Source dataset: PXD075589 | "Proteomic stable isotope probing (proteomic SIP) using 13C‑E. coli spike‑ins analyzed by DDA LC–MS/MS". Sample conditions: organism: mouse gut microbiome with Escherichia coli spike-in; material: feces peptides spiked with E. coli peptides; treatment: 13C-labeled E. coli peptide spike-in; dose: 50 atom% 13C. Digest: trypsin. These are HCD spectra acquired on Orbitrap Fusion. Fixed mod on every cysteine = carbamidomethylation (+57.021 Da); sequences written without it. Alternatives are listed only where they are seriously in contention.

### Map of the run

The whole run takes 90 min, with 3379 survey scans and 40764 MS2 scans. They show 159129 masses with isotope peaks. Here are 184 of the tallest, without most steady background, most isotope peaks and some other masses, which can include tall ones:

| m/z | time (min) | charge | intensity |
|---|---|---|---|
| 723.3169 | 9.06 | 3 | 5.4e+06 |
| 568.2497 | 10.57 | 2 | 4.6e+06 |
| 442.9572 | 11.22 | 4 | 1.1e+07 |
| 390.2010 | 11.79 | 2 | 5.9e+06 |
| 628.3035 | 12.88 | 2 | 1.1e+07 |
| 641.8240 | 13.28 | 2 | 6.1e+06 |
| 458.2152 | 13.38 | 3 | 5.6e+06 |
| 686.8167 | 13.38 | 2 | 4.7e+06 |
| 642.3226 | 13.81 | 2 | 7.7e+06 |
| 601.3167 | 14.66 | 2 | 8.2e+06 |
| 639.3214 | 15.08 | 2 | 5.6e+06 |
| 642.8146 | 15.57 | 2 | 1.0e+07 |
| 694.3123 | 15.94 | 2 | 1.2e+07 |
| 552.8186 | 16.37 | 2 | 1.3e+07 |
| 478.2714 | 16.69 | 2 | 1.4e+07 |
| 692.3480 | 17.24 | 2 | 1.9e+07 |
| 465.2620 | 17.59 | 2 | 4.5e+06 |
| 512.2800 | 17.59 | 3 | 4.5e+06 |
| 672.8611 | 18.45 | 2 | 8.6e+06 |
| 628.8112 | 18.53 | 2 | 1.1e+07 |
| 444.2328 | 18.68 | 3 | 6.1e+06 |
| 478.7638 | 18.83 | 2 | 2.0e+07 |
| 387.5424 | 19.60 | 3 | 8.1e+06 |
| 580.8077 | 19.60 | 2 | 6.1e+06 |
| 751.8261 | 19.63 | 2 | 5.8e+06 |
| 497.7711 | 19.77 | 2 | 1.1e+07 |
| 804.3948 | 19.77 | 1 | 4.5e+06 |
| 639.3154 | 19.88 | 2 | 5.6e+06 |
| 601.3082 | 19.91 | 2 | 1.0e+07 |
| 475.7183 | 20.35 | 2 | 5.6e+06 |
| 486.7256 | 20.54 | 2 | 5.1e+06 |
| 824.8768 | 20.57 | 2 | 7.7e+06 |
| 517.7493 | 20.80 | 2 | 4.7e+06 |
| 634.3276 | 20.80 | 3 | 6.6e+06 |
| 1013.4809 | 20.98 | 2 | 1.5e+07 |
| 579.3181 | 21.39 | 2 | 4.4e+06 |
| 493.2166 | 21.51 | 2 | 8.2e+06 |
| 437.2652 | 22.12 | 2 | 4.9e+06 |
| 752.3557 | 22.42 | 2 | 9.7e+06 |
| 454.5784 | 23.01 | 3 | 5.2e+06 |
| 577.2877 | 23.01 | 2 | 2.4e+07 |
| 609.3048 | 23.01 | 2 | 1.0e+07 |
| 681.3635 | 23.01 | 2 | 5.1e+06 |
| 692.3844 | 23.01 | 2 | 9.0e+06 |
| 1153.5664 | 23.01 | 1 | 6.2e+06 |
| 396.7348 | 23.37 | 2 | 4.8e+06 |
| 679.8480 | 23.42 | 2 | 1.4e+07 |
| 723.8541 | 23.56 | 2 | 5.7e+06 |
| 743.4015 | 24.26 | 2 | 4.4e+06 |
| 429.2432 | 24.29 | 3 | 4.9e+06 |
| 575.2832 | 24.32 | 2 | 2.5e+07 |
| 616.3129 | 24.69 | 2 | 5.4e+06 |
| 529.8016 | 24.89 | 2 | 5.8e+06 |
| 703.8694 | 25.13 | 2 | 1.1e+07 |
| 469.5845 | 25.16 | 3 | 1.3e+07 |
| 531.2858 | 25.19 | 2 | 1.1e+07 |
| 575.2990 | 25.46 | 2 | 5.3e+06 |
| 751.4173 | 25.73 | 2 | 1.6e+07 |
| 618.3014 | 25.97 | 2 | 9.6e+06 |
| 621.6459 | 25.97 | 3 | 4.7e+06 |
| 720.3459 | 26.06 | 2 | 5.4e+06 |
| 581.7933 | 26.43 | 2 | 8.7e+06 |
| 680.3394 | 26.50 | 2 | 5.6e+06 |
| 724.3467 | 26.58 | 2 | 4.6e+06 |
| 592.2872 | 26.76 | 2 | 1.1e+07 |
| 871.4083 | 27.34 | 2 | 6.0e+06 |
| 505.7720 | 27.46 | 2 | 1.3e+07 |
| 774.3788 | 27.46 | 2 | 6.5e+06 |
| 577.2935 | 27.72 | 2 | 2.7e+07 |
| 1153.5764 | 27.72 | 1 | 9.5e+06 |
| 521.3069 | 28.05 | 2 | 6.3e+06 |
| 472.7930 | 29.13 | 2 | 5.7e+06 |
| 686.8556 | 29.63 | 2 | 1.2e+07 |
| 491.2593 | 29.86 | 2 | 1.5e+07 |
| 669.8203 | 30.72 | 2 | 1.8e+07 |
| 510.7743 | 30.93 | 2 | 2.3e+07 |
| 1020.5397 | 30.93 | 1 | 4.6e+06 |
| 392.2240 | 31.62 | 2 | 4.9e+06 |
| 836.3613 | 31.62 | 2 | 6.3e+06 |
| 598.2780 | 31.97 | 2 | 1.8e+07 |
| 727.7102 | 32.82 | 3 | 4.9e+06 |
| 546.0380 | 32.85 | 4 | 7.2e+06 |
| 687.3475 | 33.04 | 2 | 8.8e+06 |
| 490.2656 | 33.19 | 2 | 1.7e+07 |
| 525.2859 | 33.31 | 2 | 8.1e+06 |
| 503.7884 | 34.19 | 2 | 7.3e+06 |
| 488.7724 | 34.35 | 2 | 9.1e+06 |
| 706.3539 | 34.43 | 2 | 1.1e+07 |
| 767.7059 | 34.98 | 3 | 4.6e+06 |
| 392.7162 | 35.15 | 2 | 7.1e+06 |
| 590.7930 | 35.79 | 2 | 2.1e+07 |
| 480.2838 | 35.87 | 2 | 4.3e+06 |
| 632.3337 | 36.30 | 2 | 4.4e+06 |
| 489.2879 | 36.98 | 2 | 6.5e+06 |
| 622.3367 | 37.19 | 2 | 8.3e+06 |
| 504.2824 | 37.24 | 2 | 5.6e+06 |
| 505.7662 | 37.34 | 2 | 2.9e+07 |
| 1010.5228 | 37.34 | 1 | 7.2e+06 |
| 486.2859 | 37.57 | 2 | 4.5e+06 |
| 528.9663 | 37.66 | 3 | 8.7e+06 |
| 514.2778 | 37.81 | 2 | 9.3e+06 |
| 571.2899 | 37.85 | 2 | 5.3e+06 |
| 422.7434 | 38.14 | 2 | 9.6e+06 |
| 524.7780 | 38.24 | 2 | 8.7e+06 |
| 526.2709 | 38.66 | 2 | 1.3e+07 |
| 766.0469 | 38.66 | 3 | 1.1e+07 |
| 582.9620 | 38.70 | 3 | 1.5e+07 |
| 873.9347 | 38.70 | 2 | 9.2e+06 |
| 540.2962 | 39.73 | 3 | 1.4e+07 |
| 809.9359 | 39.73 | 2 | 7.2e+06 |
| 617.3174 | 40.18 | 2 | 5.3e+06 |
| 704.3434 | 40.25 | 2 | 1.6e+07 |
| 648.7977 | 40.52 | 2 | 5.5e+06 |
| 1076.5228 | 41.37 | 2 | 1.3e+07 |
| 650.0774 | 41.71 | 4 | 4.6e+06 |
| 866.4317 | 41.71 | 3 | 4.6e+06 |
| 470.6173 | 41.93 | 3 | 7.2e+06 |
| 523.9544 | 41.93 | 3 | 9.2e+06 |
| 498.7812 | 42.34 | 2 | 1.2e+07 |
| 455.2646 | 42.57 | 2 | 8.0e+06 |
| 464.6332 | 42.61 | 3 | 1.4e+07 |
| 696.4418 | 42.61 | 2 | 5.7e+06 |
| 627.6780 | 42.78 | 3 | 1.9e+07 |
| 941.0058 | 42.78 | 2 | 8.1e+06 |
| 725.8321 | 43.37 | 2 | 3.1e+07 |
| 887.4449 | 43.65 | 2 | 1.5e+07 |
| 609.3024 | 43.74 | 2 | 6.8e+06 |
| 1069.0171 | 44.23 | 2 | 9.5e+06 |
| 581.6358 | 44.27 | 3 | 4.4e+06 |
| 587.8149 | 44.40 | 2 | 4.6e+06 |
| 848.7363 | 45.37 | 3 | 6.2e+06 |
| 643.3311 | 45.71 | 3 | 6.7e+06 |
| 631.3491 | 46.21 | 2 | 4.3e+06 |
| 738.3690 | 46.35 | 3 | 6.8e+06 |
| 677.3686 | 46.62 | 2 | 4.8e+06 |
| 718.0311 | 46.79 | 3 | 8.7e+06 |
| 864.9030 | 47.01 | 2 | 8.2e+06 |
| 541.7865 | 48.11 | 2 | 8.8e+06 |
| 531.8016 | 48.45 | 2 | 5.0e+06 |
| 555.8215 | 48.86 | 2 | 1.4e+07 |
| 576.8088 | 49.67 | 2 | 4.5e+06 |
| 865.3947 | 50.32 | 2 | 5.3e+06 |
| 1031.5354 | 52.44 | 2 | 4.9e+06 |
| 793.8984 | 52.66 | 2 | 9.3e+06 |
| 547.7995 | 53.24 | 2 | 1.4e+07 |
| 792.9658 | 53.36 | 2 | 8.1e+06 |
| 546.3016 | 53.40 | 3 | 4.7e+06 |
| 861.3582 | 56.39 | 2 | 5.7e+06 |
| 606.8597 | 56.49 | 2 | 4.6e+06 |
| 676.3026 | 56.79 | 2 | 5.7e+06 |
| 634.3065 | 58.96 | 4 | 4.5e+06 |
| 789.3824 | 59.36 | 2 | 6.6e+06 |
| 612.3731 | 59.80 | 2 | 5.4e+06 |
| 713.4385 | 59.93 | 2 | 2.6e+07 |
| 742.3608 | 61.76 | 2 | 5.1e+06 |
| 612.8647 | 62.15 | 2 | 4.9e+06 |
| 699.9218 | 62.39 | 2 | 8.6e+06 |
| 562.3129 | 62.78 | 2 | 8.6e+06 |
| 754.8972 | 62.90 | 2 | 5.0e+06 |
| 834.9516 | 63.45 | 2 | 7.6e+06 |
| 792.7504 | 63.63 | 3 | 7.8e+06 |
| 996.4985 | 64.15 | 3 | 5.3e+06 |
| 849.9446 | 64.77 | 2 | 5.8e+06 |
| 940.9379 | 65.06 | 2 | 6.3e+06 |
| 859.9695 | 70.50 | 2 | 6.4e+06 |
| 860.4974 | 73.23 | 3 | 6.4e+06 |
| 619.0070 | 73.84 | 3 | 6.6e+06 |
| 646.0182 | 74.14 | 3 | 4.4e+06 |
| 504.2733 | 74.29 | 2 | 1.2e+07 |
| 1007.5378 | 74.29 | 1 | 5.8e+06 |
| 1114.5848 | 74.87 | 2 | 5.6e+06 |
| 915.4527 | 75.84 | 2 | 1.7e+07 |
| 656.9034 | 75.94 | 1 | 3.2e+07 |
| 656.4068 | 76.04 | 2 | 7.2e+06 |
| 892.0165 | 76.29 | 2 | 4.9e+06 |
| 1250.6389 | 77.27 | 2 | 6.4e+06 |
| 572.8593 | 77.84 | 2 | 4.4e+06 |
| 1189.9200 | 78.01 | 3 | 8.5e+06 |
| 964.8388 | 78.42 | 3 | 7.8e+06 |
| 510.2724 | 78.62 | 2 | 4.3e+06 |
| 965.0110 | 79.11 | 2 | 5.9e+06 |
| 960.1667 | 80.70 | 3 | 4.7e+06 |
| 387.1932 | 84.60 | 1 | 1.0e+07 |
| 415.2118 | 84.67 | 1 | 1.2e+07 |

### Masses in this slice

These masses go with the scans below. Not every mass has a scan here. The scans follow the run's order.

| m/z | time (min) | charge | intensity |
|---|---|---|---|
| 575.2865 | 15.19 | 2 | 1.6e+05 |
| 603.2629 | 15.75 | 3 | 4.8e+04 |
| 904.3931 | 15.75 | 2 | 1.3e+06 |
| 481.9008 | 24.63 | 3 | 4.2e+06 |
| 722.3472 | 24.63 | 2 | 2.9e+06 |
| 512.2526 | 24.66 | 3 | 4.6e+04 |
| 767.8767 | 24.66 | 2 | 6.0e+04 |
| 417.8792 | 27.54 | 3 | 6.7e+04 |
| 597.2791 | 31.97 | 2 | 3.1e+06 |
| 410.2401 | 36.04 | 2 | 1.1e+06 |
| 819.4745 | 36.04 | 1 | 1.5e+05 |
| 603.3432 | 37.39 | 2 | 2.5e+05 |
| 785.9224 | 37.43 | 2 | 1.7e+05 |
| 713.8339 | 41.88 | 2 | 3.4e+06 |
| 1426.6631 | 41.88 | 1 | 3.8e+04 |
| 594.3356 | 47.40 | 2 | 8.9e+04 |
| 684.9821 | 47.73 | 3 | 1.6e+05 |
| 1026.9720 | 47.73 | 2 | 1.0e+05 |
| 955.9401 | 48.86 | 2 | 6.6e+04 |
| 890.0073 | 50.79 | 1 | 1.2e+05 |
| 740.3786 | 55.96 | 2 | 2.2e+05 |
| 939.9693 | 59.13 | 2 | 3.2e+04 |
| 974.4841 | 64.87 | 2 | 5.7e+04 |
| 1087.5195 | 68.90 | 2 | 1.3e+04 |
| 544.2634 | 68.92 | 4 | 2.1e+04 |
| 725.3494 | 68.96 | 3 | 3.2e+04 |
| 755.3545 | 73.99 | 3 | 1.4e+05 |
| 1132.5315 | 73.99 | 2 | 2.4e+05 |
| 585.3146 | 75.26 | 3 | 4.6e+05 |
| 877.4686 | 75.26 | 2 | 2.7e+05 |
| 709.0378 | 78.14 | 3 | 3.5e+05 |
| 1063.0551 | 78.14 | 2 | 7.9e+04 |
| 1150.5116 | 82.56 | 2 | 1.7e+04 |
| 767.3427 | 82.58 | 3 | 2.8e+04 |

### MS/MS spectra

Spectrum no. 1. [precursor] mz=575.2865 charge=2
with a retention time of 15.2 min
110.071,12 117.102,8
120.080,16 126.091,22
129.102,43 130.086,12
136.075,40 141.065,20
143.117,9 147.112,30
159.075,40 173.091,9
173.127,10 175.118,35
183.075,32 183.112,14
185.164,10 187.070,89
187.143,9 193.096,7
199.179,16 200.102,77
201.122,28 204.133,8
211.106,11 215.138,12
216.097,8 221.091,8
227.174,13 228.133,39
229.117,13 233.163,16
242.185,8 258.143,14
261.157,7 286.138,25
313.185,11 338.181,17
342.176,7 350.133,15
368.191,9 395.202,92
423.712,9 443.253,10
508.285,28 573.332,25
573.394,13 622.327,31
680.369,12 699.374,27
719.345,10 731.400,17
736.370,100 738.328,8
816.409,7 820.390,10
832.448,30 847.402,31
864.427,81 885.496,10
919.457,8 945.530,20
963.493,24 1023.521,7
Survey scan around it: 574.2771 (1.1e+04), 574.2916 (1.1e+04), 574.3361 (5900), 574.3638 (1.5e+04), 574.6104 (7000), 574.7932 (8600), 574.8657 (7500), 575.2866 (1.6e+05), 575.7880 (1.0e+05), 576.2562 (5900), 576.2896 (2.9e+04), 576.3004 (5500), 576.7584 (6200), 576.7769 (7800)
Ions assigned: 175.118 = y1, 338.181 = y2, 395.202 = y3, 508.285 = y4, 622.327 = y5, 736.370 = y6, 864.427 = y7, 963.493 = y8, 187.070 = b2, 286.138 = b3, 719.345 = y6-NH3, 847.402 = y7-NH3, 159.075 = a2, 258.143 = a3, 193.096 = internal GY-CO, 201.122 = internal EV-CO, 211.106 = internal EV-H2O, 221.091 = internal GY, 228.133 = internal VQ, 229.117 = internal EV, 342.176 = internal VQN, 136.075 = Y immonium
Best match: GEVQNNIGYR
Probability: 0.99

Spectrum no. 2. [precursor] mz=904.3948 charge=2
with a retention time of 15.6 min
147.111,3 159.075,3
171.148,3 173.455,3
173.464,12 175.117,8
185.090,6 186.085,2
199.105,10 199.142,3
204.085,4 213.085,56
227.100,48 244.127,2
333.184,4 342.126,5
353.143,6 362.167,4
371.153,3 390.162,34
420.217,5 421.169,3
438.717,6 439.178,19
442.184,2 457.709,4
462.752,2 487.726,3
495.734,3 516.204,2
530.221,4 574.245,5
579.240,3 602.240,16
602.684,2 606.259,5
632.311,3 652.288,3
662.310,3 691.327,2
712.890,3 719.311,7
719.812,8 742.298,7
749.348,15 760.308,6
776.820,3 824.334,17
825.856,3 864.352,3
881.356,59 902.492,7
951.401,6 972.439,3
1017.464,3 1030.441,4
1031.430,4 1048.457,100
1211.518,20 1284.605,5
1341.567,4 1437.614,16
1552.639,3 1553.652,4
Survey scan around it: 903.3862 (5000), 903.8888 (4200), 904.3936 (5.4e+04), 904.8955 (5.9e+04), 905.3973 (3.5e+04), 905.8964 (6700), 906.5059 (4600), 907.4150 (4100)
Ions assigned: 175.117 = y1, 333.184 = y3, 420.217 = y4, 662.310 = y6, 749.348 = y7, 951.401 = y9, 1048.457 = y10, 1211.518 = y11, 606.259 = y11++, 1437.614 = y13, 719.311 = y13++, 1552.639 = y14, 776.820 = y14++, 159.075 = b2, 371.153 = b4, 760.308 = b7, 1030.441 = y10-H2O, 1031.430 = y10-NH3, 353.143 = b4-H2O, 579.240 = b6-H2O, 742.298 = b7-H2O, 342.126 = internal DPE, 390.162 = internal PEY, 439.178 = internal PDPE, 574.245 = internal PEYPS, 602.240 = internal PDPEY, 719.812 = y13++ 13C, 1553.652 = y14 13C
Best match: GTPDPEYPSDSNQSGTR
Probability: 0.99

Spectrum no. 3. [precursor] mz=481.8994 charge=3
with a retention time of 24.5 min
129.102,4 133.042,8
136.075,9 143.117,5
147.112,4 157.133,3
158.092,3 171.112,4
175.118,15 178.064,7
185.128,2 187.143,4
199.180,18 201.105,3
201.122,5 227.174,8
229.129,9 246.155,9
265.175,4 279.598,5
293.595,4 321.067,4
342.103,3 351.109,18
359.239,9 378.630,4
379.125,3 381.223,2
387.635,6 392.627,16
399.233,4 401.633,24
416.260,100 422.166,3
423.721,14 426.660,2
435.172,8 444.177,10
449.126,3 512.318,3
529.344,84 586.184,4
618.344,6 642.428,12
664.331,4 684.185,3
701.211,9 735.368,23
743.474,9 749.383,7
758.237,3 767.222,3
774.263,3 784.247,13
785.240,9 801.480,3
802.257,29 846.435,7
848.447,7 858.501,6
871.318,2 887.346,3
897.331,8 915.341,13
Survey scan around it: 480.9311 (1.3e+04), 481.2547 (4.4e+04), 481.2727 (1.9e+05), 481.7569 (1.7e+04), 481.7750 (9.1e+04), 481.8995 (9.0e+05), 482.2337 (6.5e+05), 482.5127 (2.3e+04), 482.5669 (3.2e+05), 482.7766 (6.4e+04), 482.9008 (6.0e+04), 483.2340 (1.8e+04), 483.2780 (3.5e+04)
Ions assigned: 175.118 = y1, 246.155 = y2, 359.239 = y3, 416.260 = y4, 529.344 = y5, 265.175 = y5++, 642.428 = y6, 743.474 = y7, 858.501 = y8, 321.067 = b2, 449.126 = b3, 586.184 = b4, 293.595 = b4++, 701.211 = b5, 351.109 = b5++, 802.257 = b6, 401.633 = b6++, 915.341 = b7, 158.092 = y1-NH3, 229.129 = y2-NH3, 399.233 = y4-NH3, 512.318 = y5-NH3, 684.185 = b5-NH3, 342.103 = b5-H2O++, 784.247 = b6-H2O, 392.627 = b6-H2O++, 897.331 = b7-H2O, 133.042 = a1, 774.263 = a6, 887.346 = a7, 143.117 = internal LG-CO, 157.133 = internal IA-CO, 171.112 = internal LG, 185.128 = internal IA, 199.180 = internal IL-CO, 227.174 = internal IL
Best match: CCQHDTILGIAR
Probability: 0.99

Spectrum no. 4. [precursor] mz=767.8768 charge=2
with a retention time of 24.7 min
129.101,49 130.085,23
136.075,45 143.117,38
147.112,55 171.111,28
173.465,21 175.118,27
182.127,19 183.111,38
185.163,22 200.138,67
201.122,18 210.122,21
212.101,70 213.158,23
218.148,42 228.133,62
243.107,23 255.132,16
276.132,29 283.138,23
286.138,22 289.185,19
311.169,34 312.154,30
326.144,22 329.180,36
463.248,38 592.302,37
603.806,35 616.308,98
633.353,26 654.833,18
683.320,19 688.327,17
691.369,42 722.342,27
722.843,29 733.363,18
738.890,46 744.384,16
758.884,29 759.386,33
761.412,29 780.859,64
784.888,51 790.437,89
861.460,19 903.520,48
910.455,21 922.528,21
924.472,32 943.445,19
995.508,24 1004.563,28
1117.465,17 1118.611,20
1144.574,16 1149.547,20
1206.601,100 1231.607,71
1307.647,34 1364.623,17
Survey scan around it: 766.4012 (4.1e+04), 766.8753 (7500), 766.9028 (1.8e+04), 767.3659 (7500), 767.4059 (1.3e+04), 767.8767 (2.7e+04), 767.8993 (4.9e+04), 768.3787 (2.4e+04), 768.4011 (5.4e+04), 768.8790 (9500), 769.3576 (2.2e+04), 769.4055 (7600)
Ions assigned: 147.112 = y1, 218.148 = y2, 289.185 = y3, 733.363 = y7, 861.460 = y8, 1364.623 = y12, 171.111 = b2, 286.138 = b3, 129.101 = y1-H2O, 130.085 = y1-NH3, 200.138 = y2-H2O, 201.122 = y2-NH3, 143.117 = a2
Best match: AVDECVKDTVEAAK
Probability: 0.99

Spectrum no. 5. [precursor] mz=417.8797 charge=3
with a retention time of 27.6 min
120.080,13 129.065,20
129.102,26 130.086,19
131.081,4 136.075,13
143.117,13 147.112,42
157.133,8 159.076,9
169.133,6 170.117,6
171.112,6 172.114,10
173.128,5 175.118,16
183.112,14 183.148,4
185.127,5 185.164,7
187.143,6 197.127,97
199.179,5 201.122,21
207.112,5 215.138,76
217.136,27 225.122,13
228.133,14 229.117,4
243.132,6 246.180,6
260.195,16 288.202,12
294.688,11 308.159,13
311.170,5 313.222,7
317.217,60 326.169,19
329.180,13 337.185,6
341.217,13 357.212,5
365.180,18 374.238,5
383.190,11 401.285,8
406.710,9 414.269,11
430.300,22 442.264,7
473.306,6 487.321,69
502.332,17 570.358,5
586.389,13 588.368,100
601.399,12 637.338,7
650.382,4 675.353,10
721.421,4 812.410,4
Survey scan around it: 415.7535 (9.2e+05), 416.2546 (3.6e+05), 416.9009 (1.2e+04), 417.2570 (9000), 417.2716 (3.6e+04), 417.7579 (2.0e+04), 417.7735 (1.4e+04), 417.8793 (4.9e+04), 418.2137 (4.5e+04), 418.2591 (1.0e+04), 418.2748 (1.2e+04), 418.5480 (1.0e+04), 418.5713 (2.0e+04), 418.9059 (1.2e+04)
Ions assigned: 147.112 = y1, 131.081 = y3++, 374.238 = y4, 473.306 = y5, 570.358 = y6, 129.102 = y1-H2O, 130.086 = y1-NH3, 357.212 = y4-NH3, 136.075 = Y immonium
Best match: QSTDSYPVIGGK
Probability: 0.80

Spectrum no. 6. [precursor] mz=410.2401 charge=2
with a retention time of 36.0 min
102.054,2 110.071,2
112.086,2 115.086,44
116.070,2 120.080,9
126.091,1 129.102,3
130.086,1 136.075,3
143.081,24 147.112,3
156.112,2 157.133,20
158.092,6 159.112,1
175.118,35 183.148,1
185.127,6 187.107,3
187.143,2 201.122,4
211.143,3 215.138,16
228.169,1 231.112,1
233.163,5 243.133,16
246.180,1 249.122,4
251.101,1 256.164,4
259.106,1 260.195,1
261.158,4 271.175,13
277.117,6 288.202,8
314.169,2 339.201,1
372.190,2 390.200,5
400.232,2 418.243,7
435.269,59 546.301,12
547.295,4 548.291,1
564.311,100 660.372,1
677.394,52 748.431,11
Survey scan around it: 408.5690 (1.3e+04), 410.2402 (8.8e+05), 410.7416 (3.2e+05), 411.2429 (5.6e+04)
Ions assigned: 175.118 = y1, 288.202 = y2, 435.269 = y3, 564.311 = y4, 677.394 = y5, 339.201 = y5++, 748.431 = y6, 143.081 = b2, 256.164 = b3, 158.092 = y1-NH3, 271.175 = y2-NH3, 418.243 = y3-NH3, 546.301 = y4-H2O, 660.372 = y5-NH3, 115.086 = a2, 228.169 = a3, 157.133 = internal AI-CO, 185.127 = internal AI, 215.138 = internal IE-CO, 233.163 = internal FL-CO, 243.133 = internal IE, 249.122 = internal EF-CO, 259.106 = internal EF-H2O, 261.158 = internal FL, 277.117 = internal EF, 314.169 = internal AIE, 372.190 = internal IEF-H2O, 390.200 = internal IEF, 102.054 = E immonium, 112.086 = R-NH3 immonium, 120.080 = F immonium
Best match: AAIEFLR
Probability: 0.98

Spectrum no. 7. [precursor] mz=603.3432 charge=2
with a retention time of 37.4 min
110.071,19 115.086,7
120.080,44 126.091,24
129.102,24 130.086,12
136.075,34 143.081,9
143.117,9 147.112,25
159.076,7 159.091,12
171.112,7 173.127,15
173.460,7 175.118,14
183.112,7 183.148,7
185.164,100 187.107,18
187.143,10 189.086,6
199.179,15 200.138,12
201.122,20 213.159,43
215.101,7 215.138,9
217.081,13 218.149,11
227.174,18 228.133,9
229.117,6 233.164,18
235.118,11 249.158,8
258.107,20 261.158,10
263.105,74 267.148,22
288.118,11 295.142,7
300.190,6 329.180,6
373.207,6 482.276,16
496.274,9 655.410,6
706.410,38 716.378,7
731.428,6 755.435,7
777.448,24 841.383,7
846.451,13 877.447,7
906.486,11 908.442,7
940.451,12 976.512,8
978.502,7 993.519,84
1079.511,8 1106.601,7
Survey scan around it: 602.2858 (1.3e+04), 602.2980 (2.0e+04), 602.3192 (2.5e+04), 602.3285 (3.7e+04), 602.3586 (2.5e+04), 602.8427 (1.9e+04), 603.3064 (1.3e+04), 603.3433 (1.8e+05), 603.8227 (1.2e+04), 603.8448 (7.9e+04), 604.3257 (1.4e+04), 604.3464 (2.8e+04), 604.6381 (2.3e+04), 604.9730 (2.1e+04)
Ions assigned: 147.112 = y1, 496.274 = y4, 706.410 = y6, 777.448 = y7, 906.486 = y8, 993.519 = y9, 1106.601 = y10, 213.159 = b2, 300.190 = b3, 129.102 = y1-H2O, 130.086 = y1-NH3, 185.164 = a2, 288.118 = internal SEA, 136.075 = Y immonium
Best match: VLSEAPISYVK
Probability: 0.99

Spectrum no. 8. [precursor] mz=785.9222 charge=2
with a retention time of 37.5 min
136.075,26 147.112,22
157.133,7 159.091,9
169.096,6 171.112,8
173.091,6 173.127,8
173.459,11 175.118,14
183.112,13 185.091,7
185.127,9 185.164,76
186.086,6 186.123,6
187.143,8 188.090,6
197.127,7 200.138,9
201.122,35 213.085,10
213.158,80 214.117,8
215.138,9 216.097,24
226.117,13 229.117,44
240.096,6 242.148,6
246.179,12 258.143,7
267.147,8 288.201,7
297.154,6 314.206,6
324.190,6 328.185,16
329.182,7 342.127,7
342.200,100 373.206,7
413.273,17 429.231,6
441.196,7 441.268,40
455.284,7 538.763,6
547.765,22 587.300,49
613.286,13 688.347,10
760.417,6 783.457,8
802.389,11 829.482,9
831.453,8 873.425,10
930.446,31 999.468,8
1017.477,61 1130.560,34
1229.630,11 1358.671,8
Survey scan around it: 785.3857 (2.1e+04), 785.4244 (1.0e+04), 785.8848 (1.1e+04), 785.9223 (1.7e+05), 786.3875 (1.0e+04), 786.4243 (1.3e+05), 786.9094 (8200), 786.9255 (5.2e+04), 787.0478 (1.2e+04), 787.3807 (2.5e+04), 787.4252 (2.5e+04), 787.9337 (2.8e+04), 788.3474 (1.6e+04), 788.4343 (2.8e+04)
Ions assigned: 147.112 = y1, 246.179 = y2, 587.300 = y5, 688.347 = y6, 802.389 = y7, 873.425 = y8, 930.446 = y9, 1017.477 = y10, 1130.560 = y11, 1229.630 = y12, 1358.671 = y13, 213.158 = b2, 342.200 = b3, 441.268 = b4, 999.468 = y10-H2O, 324.190 = b3-H2O, 185.164 = a2, 314.206 = a3, 413.273 = a4, 173.127 = internal IS-CO, 183.112 = internal IS-H2O, 185.091 = internal PD-CO, 186.086 = internal AN, 201.122 = internal IS, 213.085 = internal PD, 216.097 = internal NT, 229.117 = internal VE, 258.143 = internal ISG, 328.185 = internal VEV, 329.182 = internal ISGA, 342.127 = internal PDE, 429.231 = internal EVIS, 441.196 = internal PDEV
Best match: LVEVISGANTPDEVK
Probability: 0.99

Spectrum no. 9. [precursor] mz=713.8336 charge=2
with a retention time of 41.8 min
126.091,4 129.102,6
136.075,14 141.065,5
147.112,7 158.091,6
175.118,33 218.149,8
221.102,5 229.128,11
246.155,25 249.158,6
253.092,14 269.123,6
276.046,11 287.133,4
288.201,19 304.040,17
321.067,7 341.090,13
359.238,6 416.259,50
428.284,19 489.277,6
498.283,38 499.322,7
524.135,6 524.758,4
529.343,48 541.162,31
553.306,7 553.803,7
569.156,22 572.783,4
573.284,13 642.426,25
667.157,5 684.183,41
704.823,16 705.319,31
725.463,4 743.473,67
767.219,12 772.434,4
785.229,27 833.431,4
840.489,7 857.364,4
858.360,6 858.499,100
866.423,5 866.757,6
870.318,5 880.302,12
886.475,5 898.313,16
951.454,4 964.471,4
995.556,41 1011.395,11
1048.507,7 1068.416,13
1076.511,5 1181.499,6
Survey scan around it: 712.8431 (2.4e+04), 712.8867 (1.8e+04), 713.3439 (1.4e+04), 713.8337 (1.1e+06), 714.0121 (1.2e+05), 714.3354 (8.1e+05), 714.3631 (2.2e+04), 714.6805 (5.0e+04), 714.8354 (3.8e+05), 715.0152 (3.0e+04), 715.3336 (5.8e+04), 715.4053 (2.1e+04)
Against scan 3, the neutral mass is about 17.02 Da lighter. Recurring here: that scan's y1, y2, y3, y4, y5, y6, y7 and y8. Moved by the same mass: scan 3's b4 to 569.156, b5 to 684.183, b6 to 785.229, b7 to 898.313.
Ions assigned: 175.118 = y1, 246.155 = y2, 359.238 = y3, 416.259 = y4, 529.343 = y5, 642.426 = y6, 743.473 = y7, 858.499 = y8, 995.556 = y9, 498.283 = y9++, 553.803 = y10++, 321.067 = b2, 569.156 = b4, 684.183 = b5, 785.229 = b6, 898.313 = b7, 1011.395 = b8, 1068.416 = b9, 1181.499 = b10, 158.091 = y1-NH3, 229.128 = y2-NH3, 725.463 = y7-H2O, 840.489 = y8-H2O, 489.277 = y9-H2O++, 667.157 = b5-NH3, 767.219 = b6-H2O, 880.302 = b7-H2O, 541.162 = a4, 870.318 = a7, 704.823 = precursor-H2O++, 705.319 = precursor-NH3++, 253.092 = internal HD
Best match: CCQ(-17.03)HDTILGIAR
Probability: 0.90

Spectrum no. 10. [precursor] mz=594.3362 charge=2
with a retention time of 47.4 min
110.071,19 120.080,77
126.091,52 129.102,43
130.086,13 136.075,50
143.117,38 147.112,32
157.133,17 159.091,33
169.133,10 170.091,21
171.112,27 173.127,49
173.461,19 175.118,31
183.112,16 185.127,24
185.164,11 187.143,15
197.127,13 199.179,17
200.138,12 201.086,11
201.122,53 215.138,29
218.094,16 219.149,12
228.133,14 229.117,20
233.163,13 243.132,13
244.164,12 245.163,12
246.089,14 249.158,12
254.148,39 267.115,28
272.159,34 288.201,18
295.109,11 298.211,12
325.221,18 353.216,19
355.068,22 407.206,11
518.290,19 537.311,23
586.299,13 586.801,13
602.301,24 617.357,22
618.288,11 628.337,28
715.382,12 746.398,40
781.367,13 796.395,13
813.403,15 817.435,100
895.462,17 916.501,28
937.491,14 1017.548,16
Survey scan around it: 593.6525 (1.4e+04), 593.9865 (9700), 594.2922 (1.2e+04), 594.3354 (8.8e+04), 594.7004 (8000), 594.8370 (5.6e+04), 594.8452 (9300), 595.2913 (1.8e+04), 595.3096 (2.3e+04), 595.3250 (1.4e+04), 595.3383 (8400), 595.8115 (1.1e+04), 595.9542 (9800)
Ions assigned: 175.118 = y1, 288.201 = y2, 518.290 = y4, 617.357 = y5, 746.398 = y6, 817.435 = y7, 916.501 = y8, 1017.548 = y9, 171.112 = b2, 272.159 = b3, 254.148 = b3-H2O, 353.216 = b4-H2O, 143.117 = a2, 244.164 = a3
Best match: GLTVAEVTELR
Probability: 0.99

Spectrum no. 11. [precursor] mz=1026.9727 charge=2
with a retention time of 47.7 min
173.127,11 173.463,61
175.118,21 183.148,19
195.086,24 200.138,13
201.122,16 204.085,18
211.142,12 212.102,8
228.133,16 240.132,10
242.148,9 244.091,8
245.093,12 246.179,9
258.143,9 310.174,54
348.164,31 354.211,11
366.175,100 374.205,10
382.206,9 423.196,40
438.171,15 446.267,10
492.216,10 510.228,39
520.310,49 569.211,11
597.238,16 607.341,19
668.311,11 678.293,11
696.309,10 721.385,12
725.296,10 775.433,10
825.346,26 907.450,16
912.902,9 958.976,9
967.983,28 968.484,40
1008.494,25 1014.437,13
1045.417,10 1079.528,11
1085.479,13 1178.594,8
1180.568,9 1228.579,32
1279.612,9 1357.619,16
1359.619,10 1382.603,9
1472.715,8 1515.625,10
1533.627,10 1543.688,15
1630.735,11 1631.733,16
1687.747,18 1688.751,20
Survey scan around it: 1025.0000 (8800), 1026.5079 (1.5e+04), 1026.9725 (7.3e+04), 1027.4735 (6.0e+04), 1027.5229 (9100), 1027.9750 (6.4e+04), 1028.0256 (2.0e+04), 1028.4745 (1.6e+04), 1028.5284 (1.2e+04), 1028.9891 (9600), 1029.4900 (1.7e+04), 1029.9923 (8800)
Ions assigned: 310.174 = y2, 520.310 = y4, 607.341 = y5, 721.385 = y6, 907.450 = y8, 1008.494 = y9, 1228.579 = y11, 1357.619 = y12, 1543.688 = y13, 1630.735 = y14, 1687.747 = y15, 912.902 = y16++, 366.175 = b3, 423.196 = b4, 510.228 = b5, 696.309 = b6, 825.346 = b7, 1533.627 = b14, 348.164 = b3-H2O, 492.216 = b5-H2O, 678.293 = b6-H2O, 201.122 = a2, 668.311 = a6, 183.148 = internal PL-CO, 195.086 = internal HG, 211.142 = internal PL, 244.091 = internal EN, 374.205 = internal PLY, 1631.733 = y14 13C, 1688.751 = y15 13C
Best match: DLHGSWEGYTGENSPLYK
Probability: 0.99

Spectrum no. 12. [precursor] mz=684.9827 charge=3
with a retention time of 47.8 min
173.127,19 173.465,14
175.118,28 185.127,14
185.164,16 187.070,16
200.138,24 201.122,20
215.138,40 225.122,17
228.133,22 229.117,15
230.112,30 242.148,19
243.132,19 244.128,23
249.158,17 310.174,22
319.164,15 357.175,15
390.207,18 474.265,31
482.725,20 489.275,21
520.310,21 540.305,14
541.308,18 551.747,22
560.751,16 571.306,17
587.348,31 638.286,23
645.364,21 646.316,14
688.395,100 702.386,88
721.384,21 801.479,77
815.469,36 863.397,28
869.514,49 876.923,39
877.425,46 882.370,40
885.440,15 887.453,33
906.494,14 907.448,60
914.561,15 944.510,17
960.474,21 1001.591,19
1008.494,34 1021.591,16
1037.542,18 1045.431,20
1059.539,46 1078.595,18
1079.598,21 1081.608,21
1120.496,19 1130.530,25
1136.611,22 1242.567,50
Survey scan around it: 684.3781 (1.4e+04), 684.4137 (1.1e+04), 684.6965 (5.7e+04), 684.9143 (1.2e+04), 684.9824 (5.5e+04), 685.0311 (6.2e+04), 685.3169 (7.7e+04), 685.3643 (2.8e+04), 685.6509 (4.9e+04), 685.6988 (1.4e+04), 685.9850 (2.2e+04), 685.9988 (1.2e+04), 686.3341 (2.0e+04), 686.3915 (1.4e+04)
Same neutral mass as scan 11, at another charge and at about the same time. Recurring here: that scan's y2, y4, y6, y8 and y9.
Ions assigned: 310.174 = y2, 520.310 = y4, 721.384 = y6, 907.448 = y8, 1008.494 = y9, 229.117 = b2, 882.370 = b8, 1045.431 = b9, 201.122 = a2
Best match: DLHGSWEGYTGENSPLYK
Probability: 0.90

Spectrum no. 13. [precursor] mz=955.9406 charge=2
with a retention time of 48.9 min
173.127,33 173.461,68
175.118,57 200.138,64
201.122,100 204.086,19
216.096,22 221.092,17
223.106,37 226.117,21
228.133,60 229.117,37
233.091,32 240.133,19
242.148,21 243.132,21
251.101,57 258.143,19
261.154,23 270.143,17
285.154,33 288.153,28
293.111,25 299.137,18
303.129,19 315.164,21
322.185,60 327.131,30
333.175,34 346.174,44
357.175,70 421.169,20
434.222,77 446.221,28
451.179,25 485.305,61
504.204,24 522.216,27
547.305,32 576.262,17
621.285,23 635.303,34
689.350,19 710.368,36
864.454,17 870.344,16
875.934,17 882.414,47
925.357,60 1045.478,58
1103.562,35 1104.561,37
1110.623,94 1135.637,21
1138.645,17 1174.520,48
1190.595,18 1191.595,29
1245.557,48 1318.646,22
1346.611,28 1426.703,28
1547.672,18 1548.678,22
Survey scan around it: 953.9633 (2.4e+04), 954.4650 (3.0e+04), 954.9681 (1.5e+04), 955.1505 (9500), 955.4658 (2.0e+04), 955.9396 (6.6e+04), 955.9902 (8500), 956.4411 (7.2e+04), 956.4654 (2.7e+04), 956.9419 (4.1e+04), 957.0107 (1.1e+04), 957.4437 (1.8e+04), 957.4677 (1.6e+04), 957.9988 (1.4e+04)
Ions assigned: 333.175 = y3, 434.222 = y4, 547.305 = y5, 710.368 = y6, 882.414 = y8, 1045.478 = y9, 1174.520 = y10, 1245.557 = y11, 1346.611 = y12, 1547.672 = y14, 251.101 = b2, 258.143 = y2-H2O, 315.164 = y3-H2O, 233.091 = b2-H2O, 346.174 = b3-H2O, 223.106 = a2, 270.143 = internal SIS-H2O, 288.153 = internal SIS, 303.129 = internal SNT, 421.169 = internal AEYG, 1548.678 = y14 13C
Best match: YSISNTAEYGDYITGEK
Probability: 0.99

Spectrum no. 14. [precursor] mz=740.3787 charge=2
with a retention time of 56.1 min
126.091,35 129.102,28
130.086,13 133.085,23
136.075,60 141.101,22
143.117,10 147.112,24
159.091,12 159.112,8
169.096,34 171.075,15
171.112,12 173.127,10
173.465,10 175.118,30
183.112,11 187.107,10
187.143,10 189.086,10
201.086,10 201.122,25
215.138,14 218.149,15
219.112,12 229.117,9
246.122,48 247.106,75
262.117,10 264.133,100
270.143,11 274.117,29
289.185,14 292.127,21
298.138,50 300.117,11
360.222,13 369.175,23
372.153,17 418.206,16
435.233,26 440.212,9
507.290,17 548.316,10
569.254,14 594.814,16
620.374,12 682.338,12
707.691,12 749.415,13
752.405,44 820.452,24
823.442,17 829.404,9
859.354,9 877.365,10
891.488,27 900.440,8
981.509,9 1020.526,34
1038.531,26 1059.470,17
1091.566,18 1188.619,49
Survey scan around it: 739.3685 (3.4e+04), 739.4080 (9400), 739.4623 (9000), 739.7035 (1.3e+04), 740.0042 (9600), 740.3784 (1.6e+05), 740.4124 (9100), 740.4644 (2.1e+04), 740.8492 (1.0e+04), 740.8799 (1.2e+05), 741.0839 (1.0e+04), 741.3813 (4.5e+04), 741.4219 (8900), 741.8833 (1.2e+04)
Ions assigned: 147.112 = y1, 218.149 = y2, 289.185 = y3, 360.222 = y4, 507.290 = y5, 620.374 = y6, 749.415 = y7, 820.452 = y8, 891.488 = y9, 1020.526 = y10, 1091.566 = y11, 1188.619 = y12, 594.814 = y12++, 292.127 = b2, 129.102 = y1-H2O, 130.086 = y1-NH3, 201.122 = y2-NH3, 274.117 = b2-H2O, 372.153 = b3-NH3, 264.133 = a2, 141.101 = internal PA-CO, 169.096 = internal PA, 201.086 = internal AE, 219.112 = internal FA, 298.138 = internal PAE, 369.175 = internal PAEA, 440.212 = internal PAEAA, 569.254 = internal PAEAAE, 136.075 = Y immonium
Best match: QYPAEAAELFAAAK
Probability: 0.99

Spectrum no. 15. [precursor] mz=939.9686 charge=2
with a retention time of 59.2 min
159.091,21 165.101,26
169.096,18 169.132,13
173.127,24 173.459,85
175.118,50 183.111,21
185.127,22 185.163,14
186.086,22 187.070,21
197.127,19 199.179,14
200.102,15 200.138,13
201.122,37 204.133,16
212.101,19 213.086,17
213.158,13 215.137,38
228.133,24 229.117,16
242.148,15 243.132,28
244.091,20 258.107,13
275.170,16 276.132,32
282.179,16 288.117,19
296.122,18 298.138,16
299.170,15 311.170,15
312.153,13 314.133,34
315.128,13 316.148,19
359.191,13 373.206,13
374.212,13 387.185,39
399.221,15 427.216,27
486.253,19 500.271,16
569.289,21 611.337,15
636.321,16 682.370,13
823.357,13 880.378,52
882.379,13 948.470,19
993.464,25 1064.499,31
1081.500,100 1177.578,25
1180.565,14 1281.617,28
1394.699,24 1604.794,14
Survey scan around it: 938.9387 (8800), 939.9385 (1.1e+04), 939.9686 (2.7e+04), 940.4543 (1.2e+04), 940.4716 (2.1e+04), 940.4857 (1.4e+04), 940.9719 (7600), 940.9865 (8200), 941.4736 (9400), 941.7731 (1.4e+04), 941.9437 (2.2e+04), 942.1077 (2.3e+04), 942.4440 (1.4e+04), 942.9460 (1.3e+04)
Ions assigned: 823.357 = y9, 880.378 = y10, 993.464 = y11, 1064.499 = y12, 1177.578 = y13, 276.132 = b2, 200.138 = y2-H2O, 201.122 = y2-NH3, 387.185 = y4-NH3
Best match: FQPDTIIALGGGSSMDAAK
Probability: 0.90

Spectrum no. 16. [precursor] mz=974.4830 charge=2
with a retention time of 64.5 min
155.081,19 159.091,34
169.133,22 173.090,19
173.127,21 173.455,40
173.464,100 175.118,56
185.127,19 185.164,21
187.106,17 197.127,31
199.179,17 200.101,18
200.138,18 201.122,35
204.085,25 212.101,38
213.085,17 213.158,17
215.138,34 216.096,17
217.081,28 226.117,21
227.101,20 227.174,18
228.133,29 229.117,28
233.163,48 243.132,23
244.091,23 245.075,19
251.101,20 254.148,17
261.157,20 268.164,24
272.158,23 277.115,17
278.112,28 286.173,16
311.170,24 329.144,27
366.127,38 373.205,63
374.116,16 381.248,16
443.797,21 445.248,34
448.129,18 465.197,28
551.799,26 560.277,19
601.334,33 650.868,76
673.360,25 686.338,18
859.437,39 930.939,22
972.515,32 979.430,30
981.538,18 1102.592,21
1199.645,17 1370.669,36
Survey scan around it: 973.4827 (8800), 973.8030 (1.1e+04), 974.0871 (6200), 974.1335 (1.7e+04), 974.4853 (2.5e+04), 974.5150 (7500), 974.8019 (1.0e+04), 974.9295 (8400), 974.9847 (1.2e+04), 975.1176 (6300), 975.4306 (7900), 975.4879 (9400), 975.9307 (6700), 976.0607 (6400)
Ions assigned: 175.118 = y1, 445.248 = y4, 560.277 = y5, 673.360 = y6, 859.437 = y7, 972.515 = y8, 1199.645 = y10, 329.144 = b3, 1370.669 = b12-H2O, 173.090 = a2, 159.091 = W immonium
Best match: AEQAGYEQVLWLDGVNR
Probability: 0.99

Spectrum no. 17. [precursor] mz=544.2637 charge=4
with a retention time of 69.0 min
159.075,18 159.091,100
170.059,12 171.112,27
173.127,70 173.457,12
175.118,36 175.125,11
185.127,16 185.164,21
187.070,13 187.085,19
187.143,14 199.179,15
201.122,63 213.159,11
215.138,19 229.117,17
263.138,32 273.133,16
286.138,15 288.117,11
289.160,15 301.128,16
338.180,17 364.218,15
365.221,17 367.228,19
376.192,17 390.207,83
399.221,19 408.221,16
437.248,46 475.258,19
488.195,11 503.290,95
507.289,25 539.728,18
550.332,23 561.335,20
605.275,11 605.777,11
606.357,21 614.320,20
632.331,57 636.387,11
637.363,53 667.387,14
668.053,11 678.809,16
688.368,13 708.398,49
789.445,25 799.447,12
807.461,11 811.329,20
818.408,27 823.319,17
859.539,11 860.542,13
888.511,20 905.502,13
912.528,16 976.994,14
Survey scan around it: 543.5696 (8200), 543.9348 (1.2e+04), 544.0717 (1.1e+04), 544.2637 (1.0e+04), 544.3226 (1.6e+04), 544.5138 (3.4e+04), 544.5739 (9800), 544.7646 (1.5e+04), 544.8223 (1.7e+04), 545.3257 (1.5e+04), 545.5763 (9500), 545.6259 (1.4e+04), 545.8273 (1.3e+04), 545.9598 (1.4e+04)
Ions assigned: 175.118 = y1, 289.160 = y2, 390.207 = y3, 503.290 = y4, 632.331 = y5, 818.408 = y6, 187.085 = b3++, 488.195 = b4, 811.329 = b6, 605.275 = b10++, 678.809 = b11++, 614.320 = y5-H2O, 539.728 = b9-H2O++, 286.138 = internal PTS, 399.221 = internal PTSI, 159.091 = W immonium, 605.777 = b10++ 13C
Best match: KDEDWHPTSIFWELTNR
Probability: 0.99

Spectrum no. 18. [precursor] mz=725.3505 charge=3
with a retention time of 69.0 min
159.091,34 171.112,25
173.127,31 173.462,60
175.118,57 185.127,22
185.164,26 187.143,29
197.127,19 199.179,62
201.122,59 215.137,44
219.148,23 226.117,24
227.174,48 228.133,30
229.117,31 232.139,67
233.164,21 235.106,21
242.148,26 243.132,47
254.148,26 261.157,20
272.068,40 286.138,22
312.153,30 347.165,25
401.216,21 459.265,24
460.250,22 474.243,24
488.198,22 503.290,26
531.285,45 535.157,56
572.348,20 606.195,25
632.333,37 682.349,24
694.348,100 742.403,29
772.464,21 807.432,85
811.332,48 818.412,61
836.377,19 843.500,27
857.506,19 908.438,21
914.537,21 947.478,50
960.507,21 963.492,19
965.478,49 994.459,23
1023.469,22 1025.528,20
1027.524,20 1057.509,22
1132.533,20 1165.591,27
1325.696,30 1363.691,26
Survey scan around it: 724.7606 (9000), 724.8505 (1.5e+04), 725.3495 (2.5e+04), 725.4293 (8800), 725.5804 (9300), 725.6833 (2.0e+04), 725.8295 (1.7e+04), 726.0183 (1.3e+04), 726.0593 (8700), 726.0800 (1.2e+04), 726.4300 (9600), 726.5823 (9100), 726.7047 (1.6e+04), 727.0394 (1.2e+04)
Same neutral mass as scan 17, at another charge and at about the same time. The peaks in common include that scan's b4, b6, y1, y4, y5 and y6.
Ions assigned: 175.118 = y1, 503.290 = y4, 632.333 = y5, 818.412 = y6, 965.478 = y7, 1165.591 = y9, 1363.691 = y11, 682.349 = y11++, 1023.469 = y16++, 488.198 = b4, 811.332 = b6, 836.377 = b13++, 474.243 = y7-H2O++, 226.117 = b2-H2O, 286.138 = internal PTS, 159.091 = W immonium
Best match: KDEDWHPTSIFWELTNR
Probability: 0.99

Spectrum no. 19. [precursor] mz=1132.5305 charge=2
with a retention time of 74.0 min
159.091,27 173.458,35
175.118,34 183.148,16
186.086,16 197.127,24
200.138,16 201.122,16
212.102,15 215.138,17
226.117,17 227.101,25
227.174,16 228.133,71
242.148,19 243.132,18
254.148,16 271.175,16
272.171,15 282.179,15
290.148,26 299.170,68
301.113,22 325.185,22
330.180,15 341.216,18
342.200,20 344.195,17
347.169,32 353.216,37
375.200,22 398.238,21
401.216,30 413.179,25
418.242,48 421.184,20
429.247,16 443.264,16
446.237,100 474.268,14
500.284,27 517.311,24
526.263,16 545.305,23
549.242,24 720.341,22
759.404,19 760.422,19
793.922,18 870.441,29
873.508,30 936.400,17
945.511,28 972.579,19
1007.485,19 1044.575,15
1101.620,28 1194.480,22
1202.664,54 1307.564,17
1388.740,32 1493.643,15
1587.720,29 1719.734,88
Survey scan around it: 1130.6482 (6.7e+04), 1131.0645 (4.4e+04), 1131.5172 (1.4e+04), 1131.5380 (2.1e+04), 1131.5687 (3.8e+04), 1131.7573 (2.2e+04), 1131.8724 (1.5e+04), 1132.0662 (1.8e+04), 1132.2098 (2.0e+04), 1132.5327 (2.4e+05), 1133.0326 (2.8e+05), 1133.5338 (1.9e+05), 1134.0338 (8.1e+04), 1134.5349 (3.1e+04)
Ions assigned: 421.184 = y3, 549.242 = y4, 936.400 = y7, 1194.480 = y9, 1307.564 = y10, 1493.643 = y11, 1719.734 = y13, 228.133 = b3, 299.170 = b4, 446.237 = b5, 545.305 = b6, 200.138 = a3, 271.175 = a4, 418.242 = a5, 517.311 = a6, 242.148 = internal VAA, 290.148 = internal AAF, 344.195 = internal FVP, 413.179 = internal PEW, 526.263 = internal PEWL, 159.091 = W immonium
Best match: GVAAFVPEWLEENCIQCNK
Probability: 0.99

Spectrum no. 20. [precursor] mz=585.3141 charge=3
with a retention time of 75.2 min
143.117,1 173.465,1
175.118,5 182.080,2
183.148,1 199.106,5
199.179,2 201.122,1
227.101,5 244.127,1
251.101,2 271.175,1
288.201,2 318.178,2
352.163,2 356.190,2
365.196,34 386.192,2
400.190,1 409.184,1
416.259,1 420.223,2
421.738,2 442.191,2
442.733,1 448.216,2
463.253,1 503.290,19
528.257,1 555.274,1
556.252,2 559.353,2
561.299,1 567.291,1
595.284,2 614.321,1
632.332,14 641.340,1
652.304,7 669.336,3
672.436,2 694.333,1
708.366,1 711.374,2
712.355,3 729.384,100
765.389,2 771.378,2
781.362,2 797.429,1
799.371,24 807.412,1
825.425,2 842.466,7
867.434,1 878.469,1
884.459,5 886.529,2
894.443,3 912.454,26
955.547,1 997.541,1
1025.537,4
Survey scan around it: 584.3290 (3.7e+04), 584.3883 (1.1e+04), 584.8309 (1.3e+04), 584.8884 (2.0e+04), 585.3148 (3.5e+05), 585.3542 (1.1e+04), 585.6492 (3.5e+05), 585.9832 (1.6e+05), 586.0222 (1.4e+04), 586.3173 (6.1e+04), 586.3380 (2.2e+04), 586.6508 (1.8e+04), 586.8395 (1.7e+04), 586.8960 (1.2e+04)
Ions assigned: 175.118 = y1, 288.201 = y2, 416.259 = y3, 503.290 = y4, 632.332 = y5, 729.384 = y6, 365.196 = y6++, 842.466 = y7, 421.738 = y7++, 955.547 = y8, 244.127 = b2, 448.216 = b4, 595.284 = b5, 652.304 = b6, 799.371 = b7, 400.190 = b7++, 912.454 = b8, 1025.537 = b9, 271.175 = y2-NH3, 614.321 = y5-H2O, 711.374 = y6-H2O, 712.355 = y6-NH3, 356.190 = y6-H2O++, 227.101 = b2-NH3, 781.362 = b7-H2O, 894.443 = b8-H2O, 420.223 = a4, 567.291 = a5, 771.378 = a7, 884.459 = a8, 997.541 = a9, 318.178 = internal GFL, 352.163 = internal GFF, 409.184 = internal GFFG, 442.191 = internal PESQ, 555.274 = internal PESQI
Best match: DKGFFGFLLPESQIR
Probability: 0.99

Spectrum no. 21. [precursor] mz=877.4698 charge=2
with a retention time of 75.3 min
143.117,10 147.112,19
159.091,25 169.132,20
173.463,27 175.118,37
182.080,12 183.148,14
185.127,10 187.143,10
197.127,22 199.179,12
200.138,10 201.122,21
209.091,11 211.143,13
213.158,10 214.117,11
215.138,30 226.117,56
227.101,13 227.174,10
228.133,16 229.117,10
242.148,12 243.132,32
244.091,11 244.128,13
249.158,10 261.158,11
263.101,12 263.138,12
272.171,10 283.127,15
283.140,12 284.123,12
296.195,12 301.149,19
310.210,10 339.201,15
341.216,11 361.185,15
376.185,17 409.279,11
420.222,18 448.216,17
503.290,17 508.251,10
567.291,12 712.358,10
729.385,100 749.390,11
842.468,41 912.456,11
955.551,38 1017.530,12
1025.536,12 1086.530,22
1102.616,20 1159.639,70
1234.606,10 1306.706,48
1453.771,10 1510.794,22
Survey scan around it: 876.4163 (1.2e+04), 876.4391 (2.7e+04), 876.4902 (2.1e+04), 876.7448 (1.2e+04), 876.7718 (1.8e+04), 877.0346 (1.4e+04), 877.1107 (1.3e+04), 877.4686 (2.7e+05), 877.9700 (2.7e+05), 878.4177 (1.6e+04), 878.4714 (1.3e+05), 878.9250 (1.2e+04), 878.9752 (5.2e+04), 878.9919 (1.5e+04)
Same neutral mass as scan 20, in a different charge state and at about the same time. Recurring here: that scan's b4, b8, b9, y1, y4, y6, y7 and y8.
Ions assigned: 175.118 = y1, 503.290 = y4, 729.385 = y6, 842.468 = y7, 955.551 = y8, 1102.616 = y9, 1159.639 = y10, 1306.706 = y11, 1453.771 = y12, 1510.794 = y13, 244.128 = b2, 301.149 = b3, 448.216 = b4, 912.456 = b8, 1025.536 = b9, 712.358 = y6-NH3, 226.117 = b2-H2O, 227.101 = b2-NH3, 283.140 = b3-H2O, 284.123 = b3-NH3, 1234.606 = b11-NH3, 420.222 = a4, 183.148 = internal LP-CO, 199.179 = internal LL-CO, 211.143 = internal LP, 227.174 = internal LL, 242.148 = internal QI, 261.158 = internal FL
Best match: DKGFFGFLLPESQIR
Probability: 0.99

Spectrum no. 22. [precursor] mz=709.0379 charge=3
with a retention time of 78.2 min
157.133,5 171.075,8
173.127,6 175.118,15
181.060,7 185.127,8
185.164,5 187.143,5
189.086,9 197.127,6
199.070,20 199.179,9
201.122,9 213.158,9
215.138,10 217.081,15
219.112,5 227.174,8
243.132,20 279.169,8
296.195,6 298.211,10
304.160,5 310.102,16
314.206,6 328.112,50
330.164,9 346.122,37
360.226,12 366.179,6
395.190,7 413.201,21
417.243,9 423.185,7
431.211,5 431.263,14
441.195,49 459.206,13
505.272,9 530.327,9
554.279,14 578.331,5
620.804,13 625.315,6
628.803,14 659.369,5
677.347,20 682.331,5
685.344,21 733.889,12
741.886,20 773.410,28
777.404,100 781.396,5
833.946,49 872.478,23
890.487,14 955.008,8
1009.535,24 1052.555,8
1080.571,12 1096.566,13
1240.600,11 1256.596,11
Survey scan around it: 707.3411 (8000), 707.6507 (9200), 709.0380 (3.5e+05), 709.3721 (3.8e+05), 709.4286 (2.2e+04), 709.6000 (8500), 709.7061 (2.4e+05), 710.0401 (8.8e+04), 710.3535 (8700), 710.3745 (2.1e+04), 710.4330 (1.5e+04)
Ions assigned: 175.118 = y1, 304.160 = y2, 417.243 = y3, 530.327 = y4, 659.369 = y5, 773.410 = y6, 872.478 = y7, 1009.535 = y8, 505.272 = y8++, 1080.571 = y9, 1240.600 = y10, 620.804 = y10++, 677.347 = y11++, 733.889 = y12++, 777.404 = y13++, 833.946 = y14++, 890.487 = y15++, 955.008 = y16++, 217.081 = b2, 346.122 = b3, 459.206 = b4, 199.070 = b2-H2O, 328.112 = b3-H2O, 441.195 = b4-H2O, 554.279 = b5-H2O, 189.086 = a2, 431.211 = a4, 173.127 = internal LS-CO, 199.179 = internal LL-CO, 201.122 = internal LS, 215.138 = internal EL-CO, 227.174 = internal LL, 243.132 = internal EL, 296.195 = internal LLS-H2O, 314.206 = internal LLS, 330.164 = internal SEL
Best match: ESELLSLLCAHVNEILER
Probability: 0.99

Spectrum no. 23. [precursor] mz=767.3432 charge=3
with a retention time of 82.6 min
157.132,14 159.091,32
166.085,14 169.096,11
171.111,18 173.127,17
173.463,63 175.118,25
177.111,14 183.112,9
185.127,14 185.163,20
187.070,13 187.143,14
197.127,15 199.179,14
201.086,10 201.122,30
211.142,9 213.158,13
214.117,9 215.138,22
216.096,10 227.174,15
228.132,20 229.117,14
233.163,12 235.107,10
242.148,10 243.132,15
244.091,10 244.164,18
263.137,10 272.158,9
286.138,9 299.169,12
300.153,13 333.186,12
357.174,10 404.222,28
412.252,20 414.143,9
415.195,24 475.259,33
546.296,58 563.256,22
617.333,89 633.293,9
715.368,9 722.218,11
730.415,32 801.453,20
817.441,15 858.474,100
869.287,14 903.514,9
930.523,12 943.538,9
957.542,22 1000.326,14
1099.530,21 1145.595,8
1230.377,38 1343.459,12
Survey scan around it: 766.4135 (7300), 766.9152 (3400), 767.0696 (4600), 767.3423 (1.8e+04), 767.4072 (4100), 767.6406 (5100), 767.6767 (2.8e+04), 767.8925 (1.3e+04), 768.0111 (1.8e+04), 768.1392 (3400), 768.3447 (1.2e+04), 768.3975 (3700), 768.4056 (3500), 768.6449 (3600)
Ions assigned: 175.118 = y1, 333.186 = y3, 404.222 = y4, 475.259 = y5, 546.296 = y6, 617.333 = y7, 730.415 = y8, 801.453 = y9, 858.474 = y10, 957.542 = y11, 722.218 = b6, 869.287 = b7, 1000.326 = b8, 1230.377 = b10, 1343.459 = b11, 157.132 = internal AI-CO, 185.127 = internal AI, 185.163 = internal LV-CO, 201.122 = internal DL-CO, 213.158 = internal LV, 214.117 = internal AAA, 228.132 = internal VGA, 229.117 = internal DL, 242.148 = internal GAI
Best match: DGCCQTFMDDLVGAIAAAAASR
Probability: 0.99

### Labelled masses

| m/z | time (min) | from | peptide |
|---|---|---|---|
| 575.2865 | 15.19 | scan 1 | GEVQNNIGYR |
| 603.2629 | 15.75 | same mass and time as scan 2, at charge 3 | GTPDPEYPSDSNQSGTR |
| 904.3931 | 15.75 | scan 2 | GTPDPEYPSDSNQSGTR |
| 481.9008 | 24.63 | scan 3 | CCQHDTILGIAR |
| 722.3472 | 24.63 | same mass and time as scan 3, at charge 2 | CCQHDTILGIAR |
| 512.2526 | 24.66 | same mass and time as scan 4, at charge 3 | AVDECVKDTVEAAK |
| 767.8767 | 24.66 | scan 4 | AVDECVKDTVEAAK |
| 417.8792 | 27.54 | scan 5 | QSTDSYPVIGGK (uncertain) |
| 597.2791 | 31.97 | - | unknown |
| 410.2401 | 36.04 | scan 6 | AAIEFLR |
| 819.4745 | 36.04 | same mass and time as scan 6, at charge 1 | AAIEFLR |
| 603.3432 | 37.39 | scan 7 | VLSEAPISYVK |
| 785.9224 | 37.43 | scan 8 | LVEVISGANTPDEVK |
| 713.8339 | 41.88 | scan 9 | CCQ(-17.03)HDTILGIAR |
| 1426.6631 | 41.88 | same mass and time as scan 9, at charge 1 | CCQ(-17.03)HDTILGIAR |
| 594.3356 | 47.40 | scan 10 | GLTVAEVTELR |
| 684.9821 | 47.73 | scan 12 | DLHGSWEGYTGENSPLYK |
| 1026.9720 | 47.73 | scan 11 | DLHGSWEGYTGENSPLYK |
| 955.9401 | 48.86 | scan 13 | YSISNTAEYGDYITGEK |
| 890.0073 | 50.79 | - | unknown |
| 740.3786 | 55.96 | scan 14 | QYPAEAAELFAAAK |
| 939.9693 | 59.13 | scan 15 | FQPDTIIALGGGSSMDAAK |
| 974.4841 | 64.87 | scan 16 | AEQAGYEQVLWLDGVNR |
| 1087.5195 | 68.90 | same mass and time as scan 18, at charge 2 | KDEDWHPTSIFWELTNR |
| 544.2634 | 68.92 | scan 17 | KDEDWHPTSIFWELTNR |
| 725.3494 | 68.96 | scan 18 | KDEDWHPTSIFWELTNR |
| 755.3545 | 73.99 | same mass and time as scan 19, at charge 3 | GVAAFVPEWLEENCIQCNK |
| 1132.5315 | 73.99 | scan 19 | GVAAFVPEWLEENCIQCNK |
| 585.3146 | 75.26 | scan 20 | DKGFFGFLLPESQIR |
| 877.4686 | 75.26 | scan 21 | DKGFFGFLLPESQIR |
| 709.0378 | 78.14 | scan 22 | ESELLSLLCAHVNEILER |
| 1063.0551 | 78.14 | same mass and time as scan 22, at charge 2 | ESELLSLLCAHVNEILER |
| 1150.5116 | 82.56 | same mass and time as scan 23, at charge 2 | DGCCQTFMDDLVGAIAAAAASR |
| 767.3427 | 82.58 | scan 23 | DGCCQTFMDDLVGAIAAAAASR |